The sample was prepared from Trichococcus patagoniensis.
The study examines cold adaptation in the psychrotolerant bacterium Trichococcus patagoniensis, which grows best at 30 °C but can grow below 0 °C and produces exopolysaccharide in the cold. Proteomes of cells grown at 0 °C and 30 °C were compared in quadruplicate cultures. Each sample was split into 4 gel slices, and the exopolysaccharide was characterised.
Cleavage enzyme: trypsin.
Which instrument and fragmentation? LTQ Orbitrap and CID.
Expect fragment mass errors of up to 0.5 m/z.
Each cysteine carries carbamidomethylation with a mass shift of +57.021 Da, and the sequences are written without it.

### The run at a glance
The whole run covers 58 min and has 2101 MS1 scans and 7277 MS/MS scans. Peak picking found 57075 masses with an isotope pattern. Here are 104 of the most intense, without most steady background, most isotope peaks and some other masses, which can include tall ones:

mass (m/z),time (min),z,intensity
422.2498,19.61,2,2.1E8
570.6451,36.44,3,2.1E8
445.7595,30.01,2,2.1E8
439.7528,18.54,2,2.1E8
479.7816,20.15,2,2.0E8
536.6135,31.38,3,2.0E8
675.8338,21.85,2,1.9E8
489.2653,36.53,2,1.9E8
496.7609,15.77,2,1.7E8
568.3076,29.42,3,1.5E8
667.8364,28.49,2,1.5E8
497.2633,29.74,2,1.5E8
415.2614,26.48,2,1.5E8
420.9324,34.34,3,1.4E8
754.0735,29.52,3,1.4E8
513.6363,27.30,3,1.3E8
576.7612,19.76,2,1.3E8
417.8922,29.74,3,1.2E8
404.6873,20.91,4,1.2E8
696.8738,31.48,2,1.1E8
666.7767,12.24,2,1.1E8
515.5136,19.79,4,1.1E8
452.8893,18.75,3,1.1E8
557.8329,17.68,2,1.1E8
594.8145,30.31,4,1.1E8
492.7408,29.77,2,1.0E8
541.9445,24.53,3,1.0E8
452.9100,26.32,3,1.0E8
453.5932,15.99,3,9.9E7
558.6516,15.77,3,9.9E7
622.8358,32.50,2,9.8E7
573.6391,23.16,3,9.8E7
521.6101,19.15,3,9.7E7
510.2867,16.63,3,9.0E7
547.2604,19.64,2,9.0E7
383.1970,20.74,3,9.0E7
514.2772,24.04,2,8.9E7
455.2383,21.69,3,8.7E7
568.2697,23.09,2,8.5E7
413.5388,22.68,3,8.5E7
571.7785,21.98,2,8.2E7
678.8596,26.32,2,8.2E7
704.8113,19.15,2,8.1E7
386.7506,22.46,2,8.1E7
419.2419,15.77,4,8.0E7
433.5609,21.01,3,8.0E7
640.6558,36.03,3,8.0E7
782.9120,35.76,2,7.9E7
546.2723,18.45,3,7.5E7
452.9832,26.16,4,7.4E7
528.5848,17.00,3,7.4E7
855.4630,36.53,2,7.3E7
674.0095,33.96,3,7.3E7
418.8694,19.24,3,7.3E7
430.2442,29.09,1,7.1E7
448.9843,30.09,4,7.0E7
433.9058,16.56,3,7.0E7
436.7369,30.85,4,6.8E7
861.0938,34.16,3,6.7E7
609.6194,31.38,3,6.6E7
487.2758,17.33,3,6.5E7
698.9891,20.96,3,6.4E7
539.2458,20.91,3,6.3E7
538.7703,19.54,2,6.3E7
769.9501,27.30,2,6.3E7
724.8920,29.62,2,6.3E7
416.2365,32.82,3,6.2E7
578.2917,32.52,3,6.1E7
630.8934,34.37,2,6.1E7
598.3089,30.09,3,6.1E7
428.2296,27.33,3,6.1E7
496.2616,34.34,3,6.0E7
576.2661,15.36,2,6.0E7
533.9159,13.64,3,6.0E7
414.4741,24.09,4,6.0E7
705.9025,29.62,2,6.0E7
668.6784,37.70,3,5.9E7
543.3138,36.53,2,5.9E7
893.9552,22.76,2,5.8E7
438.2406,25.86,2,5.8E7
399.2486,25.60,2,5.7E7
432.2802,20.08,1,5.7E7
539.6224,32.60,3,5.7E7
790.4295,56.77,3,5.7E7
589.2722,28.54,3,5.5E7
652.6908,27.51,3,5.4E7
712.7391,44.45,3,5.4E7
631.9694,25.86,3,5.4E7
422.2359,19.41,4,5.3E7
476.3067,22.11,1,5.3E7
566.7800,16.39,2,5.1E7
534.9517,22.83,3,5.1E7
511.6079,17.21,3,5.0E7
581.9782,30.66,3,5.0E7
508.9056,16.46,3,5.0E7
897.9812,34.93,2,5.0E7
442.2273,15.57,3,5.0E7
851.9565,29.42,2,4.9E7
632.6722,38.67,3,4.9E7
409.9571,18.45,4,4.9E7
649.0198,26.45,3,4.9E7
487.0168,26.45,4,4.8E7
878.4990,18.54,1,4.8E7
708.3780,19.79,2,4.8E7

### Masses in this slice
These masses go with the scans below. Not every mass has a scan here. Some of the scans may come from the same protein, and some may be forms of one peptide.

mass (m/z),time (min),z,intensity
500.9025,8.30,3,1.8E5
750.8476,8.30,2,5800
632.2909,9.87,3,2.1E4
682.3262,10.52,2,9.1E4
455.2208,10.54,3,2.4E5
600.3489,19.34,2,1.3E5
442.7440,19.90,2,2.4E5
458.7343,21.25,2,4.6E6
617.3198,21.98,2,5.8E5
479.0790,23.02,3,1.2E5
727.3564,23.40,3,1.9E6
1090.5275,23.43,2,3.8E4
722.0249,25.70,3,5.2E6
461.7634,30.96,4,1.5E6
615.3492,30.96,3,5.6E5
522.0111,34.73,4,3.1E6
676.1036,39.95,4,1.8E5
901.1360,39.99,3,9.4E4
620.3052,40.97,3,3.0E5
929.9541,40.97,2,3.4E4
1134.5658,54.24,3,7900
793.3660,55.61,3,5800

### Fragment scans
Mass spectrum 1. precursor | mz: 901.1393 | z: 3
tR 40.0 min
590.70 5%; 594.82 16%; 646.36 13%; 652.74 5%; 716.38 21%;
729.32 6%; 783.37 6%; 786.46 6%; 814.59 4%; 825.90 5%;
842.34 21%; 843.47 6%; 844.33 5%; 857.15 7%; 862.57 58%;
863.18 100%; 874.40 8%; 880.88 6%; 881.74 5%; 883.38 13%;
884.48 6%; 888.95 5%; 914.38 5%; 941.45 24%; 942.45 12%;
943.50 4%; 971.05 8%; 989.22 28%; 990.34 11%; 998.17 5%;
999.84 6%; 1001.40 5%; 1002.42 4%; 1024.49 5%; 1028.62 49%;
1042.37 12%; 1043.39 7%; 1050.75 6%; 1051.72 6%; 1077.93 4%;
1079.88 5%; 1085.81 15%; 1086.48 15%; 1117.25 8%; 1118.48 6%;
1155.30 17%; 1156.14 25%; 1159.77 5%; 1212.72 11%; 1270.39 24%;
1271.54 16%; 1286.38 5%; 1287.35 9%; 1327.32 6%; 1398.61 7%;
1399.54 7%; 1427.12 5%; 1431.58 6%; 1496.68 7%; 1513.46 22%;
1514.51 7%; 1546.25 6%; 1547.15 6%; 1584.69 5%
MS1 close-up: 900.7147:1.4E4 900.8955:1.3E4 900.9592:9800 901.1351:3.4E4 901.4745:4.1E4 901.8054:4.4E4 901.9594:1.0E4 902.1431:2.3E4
Match: DLRSEQIVTIDGADAKDLDDAISLK
Match probability: 99%
Next best: none close
Protein: Ribonuclease R (rnr, A0A2T5IN73)
Annotation:
863.18  y24^3+
1028.62  b19^2+
989.22  y9
941.45  b8
1270.39  b11
1513.46  b14
716.38  y14^2+
842.34  b7
1155.30  b10
594.82  y11^2+
1271.54  b11 iso1
1086.48  b20^2+
646.36  y6
942.45  b8 iso1
1042.37  b9
990.34  y9 iso1
971.05  b18^2+
1117.25  y10
874.40  y8
1514.51  b14 iso1
1399.54  b13 iso1
1398.61  b13
1043.39  b9 iso1
1050.75  y20^2+
880.88  y17^2+
843.47  b7 iso1
729.32  b6
1431.58  y14
914.38  b17^2+
1584.69  b15

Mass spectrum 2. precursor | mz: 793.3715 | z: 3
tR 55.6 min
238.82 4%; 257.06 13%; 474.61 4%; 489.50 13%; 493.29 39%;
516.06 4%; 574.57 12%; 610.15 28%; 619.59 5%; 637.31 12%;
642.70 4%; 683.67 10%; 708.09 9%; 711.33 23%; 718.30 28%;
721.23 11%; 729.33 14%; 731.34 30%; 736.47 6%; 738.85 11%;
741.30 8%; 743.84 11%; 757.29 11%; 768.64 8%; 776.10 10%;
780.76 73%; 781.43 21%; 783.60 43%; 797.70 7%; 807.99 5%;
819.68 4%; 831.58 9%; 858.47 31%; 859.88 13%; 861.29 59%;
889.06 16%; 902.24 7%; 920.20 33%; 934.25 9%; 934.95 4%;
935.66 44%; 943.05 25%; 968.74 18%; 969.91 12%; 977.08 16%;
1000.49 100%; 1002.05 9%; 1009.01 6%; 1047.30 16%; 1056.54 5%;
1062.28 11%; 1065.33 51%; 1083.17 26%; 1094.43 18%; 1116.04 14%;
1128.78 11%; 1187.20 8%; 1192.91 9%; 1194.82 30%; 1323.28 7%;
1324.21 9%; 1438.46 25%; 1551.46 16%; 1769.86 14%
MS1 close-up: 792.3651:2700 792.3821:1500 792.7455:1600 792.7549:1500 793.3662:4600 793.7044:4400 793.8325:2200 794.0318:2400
Match: M[+15.9949]TEDYFNYIESHLLLMGER with an M+1 precursor
Match probability: 99%
Next best: none close
Protein: Ribonuclease R (rnr, A0A2T5IN73)
Annotation:
1000.49  y16^2+
861.29  y14^2+
1065.33  y17^2+
493.29  b4
731.34  y12^2+
718.30  y6
943.05  y15^2+
968.74  y8
969.91  y8 iso1
831.58  y7
1009.01  b16^2+

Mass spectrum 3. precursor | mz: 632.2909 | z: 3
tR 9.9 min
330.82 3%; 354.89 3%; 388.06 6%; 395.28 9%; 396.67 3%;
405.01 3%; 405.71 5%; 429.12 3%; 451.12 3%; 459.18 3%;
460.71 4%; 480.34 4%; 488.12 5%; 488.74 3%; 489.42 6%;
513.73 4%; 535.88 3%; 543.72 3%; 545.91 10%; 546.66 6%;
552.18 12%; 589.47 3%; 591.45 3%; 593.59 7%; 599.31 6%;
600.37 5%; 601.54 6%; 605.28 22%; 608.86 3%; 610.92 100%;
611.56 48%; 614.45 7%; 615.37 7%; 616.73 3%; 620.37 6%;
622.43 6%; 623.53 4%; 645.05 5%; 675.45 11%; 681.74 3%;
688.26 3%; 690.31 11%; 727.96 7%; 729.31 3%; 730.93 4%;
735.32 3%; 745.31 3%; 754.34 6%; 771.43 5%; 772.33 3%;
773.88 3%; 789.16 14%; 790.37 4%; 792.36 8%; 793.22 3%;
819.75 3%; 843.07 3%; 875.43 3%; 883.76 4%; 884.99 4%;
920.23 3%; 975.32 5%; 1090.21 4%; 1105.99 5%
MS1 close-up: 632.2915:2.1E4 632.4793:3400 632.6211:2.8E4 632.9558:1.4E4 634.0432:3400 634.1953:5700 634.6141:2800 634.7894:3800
Match: [-17.0265]-QEM[+15.9949]KEM[+15.9949]QGENESLKAK
Match probability: 99%
Next best: none close
Protein: Alanine--tRNA ligase (alaS, A0A2T5IR94)
Annotation:
610.92  b10^2+
789.16  y7
552.18  y10^2+
690.31  y12^2+
675.45  y6 or b11^2+
395.28  y7^2+
792.36  b6
754.34  y13^2+
388.06  b3
771.43  y7-H2O
975.32  y9
459.18  y4
920.23  b7
793.22  b6 iso1

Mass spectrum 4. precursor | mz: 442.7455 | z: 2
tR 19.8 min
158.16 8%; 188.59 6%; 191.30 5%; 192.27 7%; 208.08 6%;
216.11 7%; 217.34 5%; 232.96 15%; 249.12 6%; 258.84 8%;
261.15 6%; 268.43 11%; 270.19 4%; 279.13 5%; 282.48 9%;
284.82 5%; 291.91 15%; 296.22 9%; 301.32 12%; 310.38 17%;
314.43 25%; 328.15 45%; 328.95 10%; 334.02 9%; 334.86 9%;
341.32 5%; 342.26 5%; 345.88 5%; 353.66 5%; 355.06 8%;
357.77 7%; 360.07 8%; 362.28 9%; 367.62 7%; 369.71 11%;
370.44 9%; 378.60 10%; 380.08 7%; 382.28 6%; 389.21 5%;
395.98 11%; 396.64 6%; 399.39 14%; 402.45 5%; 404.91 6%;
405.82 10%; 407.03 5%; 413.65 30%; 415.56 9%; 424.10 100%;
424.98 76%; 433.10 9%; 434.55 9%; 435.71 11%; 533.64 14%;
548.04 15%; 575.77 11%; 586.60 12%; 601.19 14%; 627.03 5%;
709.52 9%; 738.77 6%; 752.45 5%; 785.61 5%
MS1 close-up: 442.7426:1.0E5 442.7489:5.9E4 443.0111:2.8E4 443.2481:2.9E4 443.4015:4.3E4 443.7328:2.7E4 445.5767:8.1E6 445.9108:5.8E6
Match: unidentified

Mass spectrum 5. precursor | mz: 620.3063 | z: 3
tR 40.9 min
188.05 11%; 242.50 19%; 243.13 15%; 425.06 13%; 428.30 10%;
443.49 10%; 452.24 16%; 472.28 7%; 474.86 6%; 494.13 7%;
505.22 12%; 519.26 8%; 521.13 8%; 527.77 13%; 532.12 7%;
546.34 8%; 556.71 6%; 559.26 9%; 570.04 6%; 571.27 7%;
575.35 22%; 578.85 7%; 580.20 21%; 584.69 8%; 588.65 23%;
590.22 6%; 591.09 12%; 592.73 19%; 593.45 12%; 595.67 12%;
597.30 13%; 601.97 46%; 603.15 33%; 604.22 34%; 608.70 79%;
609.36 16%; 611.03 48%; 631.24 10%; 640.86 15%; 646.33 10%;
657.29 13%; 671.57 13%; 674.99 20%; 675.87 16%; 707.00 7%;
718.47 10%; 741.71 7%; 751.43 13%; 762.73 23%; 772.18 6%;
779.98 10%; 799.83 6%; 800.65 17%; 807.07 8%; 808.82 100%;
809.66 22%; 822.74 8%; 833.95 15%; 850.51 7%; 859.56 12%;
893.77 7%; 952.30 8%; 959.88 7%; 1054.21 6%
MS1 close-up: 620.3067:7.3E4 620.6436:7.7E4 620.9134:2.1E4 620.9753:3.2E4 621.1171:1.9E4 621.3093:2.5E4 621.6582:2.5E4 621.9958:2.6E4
Match: NQDMNALRQLADQWR
Match probability: 99%
Next best: none close
Protein: Alanine--tRNA ligase (alaS, A0A2T5IR94)
Annotation:
808.82  y13^2+
604.22  y4
592.73  b10^2+
833.95  b14-H2O^2+
243.13  b2
657.29  y5-H2O or b6-NH3
751.43  y12^2+
593.45  y9^2+
799.83  y13-H2O^2+

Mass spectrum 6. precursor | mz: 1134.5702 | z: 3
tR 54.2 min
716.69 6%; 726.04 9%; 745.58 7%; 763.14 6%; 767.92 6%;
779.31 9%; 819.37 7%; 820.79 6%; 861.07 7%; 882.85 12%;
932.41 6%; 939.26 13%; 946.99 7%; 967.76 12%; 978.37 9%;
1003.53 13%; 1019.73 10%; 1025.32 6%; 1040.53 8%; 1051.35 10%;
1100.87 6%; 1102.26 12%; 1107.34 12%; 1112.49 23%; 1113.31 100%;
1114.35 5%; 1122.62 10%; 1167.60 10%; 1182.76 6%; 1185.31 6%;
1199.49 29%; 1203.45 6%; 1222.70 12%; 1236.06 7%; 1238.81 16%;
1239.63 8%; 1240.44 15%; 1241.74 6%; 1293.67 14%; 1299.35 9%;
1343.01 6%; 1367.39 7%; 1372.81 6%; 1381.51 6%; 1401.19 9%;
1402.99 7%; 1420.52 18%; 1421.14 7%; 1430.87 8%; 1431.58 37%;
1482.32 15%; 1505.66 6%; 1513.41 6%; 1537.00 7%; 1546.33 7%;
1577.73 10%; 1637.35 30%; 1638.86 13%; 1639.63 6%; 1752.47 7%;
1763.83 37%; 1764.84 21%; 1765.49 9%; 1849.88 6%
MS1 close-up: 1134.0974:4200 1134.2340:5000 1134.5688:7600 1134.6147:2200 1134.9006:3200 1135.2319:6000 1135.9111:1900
Match: GGGRPDM[+15.9949]AQAGGNNPAGIPDALKHVAAWIAENTK with an M+1 precursor
Match probability: 95%
Next best: none close
Protein: Alanine--tRNA ligase (alaS, A0A2T5IR94)
Annotation:
1763.83  y16
1431.58  y28^2+
1637.35  b18
1199.49  b25^2+
1764.84  y16 iso1
1420.52  b29^2+
1003.53  y9 or y19^2+
939.26  b10-H2O or y17^2+
1222.70  y24^2+
967.76  y18^2+
1102.26  y10
1577.73  b32^2+
1051.35  y20^2+
1299.35  b14
1367.39  y12
1537.00  y30^2+
819.37  b18^2+
1185.31  b13
932.41  y8

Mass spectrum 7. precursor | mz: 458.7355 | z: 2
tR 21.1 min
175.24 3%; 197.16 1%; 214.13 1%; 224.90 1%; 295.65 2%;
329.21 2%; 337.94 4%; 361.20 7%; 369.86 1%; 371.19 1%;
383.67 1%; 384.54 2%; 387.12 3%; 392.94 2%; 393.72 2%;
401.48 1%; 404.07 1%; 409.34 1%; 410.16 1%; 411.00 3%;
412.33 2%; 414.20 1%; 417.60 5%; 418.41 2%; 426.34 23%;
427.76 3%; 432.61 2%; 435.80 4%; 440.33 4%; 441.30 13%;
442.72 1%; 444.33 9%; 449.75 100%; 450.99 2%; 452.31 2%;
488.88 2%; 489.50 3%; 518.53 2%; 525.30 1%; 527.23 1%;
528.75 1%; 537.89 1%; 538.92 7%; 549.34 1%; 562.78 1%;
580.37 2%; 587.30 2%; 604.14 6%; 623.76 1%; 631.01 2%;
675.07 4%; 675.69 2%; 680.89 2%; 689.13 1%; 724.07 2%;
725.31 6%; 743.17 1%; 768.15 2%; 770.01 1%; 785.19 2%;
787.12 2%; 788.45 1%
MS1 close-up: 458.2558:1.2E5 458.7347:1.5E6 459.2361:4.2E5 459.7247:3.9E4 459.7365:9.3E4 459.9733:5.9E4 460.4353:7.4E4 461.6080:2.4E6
Match: QLADQWR
Match probability: 90%
Next best: none close
Protein: Alanine--tRNA ligase (alaS, A0A2T5IR94)
Annotation:
449.75  prec-H2O^2+
361.20  y2
725.31  b6-NH3
604.14  y4
175.24  y1
411.00  b4-NH3
587.30  y4-NH3

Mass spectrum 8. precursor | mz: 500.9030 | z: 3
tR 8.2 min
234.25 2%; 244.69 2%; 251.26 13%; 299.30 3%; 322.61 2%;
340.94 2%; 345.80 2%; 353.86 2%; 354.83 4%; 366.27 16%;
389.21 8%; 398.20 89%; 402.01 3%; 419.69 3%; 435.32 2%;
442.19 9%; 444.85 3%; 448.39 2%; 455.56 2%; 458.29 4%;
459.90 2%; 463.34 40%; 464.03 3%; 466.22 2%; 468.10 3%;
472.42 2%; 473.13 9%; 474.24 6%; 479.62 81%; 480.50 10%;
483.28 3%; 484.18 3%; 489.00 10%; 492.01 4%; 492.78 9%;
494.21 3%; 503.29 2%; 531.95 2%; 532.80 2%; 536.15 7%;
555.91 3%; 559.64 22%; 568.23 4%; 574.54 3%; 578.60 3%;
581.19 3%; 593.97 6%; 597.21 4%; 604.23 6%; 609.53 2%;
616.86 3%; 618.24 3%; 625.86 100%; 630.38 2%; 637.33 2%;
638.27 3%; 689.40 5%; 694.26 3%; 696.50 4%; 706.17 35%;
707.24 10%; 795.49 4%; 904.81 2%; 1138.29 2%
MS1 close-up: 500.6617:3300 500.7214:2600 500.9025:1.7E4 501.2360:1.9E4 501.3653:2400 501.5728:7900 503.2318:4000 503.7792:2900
Match: IHDQPDPTKM[+15.9949]M[+15.9949]R
Match probability: 99%
Next best: none close
Protein: Ribonuclease R (rnr, A0A2T5IN73)
Annotation:
625.86  y10^2+
398.20  y6^2+
463.34  y11^3+
559.64  y9-H2O^2+
366.27  b3
251.26  b2
689.40  b6-NH3
795.49  y6
353.86  b6^2+

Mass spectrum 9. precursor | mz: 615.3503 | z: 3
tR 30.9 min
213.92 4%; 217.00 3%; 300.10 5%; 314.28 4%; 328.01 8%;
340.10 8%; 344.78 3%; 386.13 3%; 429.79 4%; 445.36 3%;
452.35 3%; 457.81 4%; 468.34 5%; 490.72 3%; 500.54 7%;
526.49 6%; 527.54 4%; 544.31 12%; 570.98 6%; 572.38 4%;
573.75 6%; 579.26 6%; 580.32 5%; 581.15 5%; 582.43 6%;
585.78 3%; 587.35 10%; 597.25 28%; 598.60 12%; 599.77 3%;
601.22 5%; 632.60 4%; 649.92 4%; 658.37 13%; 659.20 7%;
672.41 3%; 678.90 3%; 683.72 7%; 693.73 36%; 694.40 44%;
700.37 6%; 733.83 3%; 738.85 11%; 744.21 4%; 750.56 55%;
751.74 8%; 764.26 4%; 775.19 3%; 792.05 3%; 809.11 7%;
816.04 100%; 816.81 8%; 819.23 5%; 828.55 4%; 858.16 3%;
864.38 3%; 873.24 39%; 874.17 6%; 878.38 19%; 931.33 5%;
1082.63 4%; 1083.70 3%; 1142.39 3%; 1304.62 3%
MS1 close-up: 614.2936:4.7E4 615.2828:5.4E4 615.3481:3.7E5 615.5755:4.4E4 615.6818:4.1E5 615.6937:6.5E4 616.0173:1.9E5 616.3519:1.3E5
Match: VNMLAAVSKDKLEQGLK
Match probability: 99%
Next best: none close
Protein: Alanine--tRNA ligase (alaS, A0A2T5IR94)
Annotation:
816.04  y15^2+
750.56  y14^2+
873.24  y16^2+
693.73  y13^2+
658.37  y12^2+
544.31  y15^3+
700.37  b13^2+
445.36  y4

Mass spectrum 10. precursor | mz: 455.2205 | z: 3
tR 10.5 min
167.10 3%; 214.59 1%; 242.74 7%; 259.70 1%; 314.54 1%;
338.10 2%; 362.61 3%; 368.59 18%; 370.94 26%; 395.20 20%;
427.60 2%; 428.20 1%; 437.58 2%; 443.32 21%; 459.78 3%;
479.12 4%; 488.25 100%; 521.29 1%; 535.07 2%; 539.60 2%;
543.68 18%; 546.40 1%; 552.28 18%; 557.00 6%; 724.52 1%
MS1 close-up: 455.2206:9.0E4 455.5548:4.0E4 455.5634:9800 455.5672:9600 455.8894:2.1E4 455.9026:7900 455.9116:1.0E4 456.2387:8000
Relative to scan 3, the neutral mass is about 531.21 Da lighter. The peaks in common include scan 3's y7^2+ and y10^2+. Moved by the same mass, divided by the ion's charge: scan 3's y13^2+ to 488.25 (y9^2+ here).
Match: EMQGENESLKAK
Match probability: 99%
Next best: none close
Protein: Alanine--tRNA ligase (alaS, A0A2T5IR94)
Annotation:
488.25  y9^2+
395.20  y7^2+
368.59  y10^3+
543.68  y10-H2O^2+ or y10-NH3^2+
552.28  y10^2+
459.78  y8^2+
338.10  y6^2+

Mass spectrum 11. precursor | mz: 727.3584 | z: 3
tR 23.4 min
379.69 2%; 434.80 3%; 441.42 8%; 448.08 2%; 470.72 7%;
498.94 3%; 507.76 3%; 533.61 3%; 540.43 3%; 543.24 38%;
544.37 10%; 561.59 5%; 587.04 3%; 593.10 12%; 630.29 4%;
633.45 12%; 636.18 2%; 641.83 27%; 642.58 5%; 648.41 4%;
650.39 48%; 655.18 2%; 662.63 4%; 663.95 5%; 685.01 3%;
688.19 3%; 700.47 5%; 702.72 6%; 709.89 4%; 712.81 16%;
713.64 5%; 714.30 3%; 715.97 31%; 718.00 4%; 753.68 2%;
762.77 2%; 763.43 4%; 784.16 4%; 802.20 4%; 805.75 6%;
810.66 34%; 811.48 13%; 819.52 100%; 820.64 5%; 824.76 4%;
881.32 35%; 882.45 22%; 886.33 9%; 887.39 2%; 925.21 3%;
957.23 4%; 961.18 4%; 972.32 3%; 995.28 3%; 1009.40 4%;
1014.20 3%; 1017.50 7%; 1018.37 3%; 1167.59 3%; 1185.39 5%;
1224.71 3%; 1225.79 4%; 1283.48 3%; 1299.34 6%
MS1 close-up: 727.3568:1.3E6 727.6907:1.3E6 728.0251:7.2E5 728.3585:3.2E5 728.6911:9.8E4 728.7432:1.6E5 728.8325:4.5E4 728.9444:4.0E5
Match: GGGRPDM[+15.9949]AQAGGNNPAGIPDALK
Match probability: 99%
Next best: none close
Protein: Alanine--tRNA ligase (alaS, A0A2T5IR94)
Annotation:
819.52  b18^2+
650.39  b14^2+
543.24  y5
881.32  y9
882.45  y9 iso1
593.10  b13^2+
544.37  y5 iso1
886.33  b9
1017.50  b22^2+
1185.39  b13
957.23  b10
507.76  b11^2+
887.39  b9 iso1
762.77  b17^2+

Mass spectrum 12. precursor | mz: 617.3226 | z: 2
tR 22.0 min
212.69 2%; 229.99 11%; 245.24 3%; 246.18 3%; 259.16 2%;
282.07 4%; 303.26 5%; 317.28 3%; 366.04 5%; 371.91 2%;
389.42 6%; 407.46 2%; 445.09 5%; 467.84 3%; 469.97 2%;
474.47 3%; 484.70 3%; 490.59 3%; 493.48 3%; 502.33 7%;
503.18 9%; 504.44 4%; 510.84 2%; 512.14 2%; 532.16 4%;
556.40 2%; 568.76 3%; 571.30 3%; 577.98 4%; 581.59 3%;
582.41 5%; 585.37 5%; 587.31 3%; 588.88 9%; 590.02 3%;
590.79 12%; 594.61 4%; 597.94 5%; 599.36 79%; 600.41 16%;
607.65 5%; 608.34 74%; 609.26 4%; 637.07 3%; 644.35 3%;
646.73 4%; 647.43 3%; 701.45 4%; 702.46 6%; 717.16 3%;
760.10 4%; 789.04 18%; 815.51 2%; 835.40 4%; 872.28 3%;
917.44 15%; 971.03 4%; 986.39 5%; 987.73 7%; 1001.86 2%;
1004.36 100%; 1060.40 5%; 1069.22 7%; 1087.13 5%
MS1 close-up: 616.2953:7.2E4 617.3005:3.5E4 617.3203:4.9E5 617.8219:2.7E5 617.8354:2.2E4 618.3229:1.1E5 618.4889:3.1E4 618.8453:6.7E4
Match: TQSQSDLDLVK
Match probability: 99%
Next best: none close
Protein: Ribonuclease R (rnr, A0A2T5IN73)
Annotation:
1004.36  y9
608.34  prec-H2O^2+
789.04  y7
917.44  y8
229.99  b2
503.18  y9^2+
445.09  b4
986.39  y9-H2O
760.10  b7
532.16  b5
246.18  y2
587.31  y5

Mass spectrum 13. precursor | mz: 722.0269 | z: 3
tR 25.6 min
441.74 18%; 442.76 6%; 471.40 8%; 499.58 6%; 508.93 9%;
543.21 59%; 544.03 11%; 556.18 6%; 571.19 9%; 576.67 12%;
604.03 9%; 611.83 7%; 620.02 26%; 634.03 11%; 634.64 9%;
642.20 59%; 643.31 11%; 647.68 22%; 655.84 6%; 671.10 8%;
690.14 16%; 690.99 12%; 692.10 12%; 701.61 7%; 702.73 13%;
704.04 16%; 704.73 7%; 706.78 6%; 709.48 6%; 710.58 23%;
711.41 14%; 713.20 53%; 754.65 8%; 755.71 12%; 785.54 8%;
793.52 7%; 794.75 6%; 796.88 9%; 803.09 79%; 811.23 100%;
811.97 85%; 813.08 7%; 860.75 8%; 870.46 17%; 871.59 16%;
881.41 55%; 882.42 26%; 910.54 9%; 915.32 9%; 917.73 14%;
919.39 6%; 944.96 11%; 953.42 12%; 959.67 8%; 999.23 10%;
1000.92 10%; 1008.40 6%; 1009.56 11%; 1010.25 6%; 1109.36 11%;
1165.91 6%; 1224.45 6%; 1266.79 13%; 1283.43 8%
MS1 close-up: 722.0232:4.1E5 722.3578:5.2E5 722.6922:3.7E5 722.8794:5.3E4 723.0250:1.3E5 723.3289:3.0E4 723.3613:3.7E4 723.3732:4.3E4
Against scan 11, the neutral mass is about 15.99 Da lighter. Recurring here: that scan's y5 and y9. Shifted by that mass, divided by the ion's charge: scan 11's b11^2+ to 499.58, b14^2+ to 642.20, b17^2+ to 754.65, b18^2+ to 811.23, b22^2+ to 1009.56.
Match: GGGRPDMAQAGGNNPAGIPDALK
Match probability: 99%
Next best: none close
Protein: Alanine--tRNA ligase (alaS, A0A2T5IR94)
Annotation:
811.23  b18^2+
642.20  b14^2+
543.21  y5
881.41  y9
713.20  y7
882.42  y9 iso1
647.68  y14^2+
870.46  y18^2+ or b9
917.73  b20^2+
953.42  b21^2+
1009.56  b22^2+
544.03  y5 iso1
1109.36  y11
1283.43  b14
754.65  b17^2+
471.40  b10^2+
671.10  b7
499.58  b11^2+

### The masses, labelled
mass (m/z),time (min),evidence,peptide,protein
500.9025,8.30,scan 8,IHDQPDPTKM[+15.9949]M[+15.9949]R,rnr
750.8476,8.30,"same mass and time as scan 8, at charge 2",IHDQPDPTKM[+15.9949]M[+15.9949]R,rnr
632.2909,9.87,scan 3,[-17.0265]-QEM[+15.9949]KEM[+15.9949]QGENESLKAK,alaS
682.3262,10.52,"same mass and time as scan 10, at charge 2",EMQGENESLKAK,alaS
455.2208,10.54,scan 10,EMQGENESLKAK,alaS
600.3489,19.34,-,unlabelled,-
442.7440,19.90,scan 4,unlabelled,-
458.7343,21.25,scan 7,QLADQWR,alaS
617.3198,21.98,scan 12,TQSQSDLDLVK,rnr
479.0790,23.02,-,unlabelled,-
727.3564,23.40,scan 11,GGGRPDM[+15.9949]AQAGGNNPAGIPDALK,alaS
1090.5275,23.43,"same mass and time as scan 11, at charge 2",GGGRPDM[+15.9949]AQAGGNNPAGIPDALK,alaS
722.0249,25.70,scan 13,GGGRPDMAQAGGNNPAGIPDALK,alaS
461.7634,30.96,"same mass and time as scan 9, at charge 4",VNMLAAVSKDKLEQGLK,alaS
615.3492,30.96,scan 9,VNMLAAVSKDKLEQGLK,alaS
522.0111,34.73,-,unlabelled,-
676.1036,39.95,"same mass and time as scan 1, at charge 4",DLRSEQIVTIDGADAKDLDDAISLK,rnr
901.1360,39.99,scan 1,DLRSEQIVTIDGADAKDLDDAISLK,rnr
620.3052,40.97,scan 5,NQDMNALRQLADQWR,alaS
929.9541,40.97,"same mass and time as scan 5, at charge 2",NQDMNALRQLADQWR,alaS
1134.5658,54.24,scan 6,GGGRPDM[+15.9949]AQAGGNNPAGIPDALKHVAAWIAENTK with an M+1 precursor,alaS
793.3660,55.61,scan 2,M[+15.9949]TEDYFNYIESHLLLMGER with an M+1 precursor,rnr

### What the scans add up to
- Scans 1, 2, 8 and 12: 4 peptides of Ribonuclease R (rnr, A0A2T5IN73). These scans cover residues 263-287, 487-498, 672-690 and 726-736 of its 788 residues.
- Scans 3, 5, 6, 7, 9, 10, 11 and 13: 7 peptides of Alanine--tRNA ligase (alaS, A0A2T5IR94). These scans cover residues 743-758, 786-800, 818-834 and 850-883 of its 883 residues.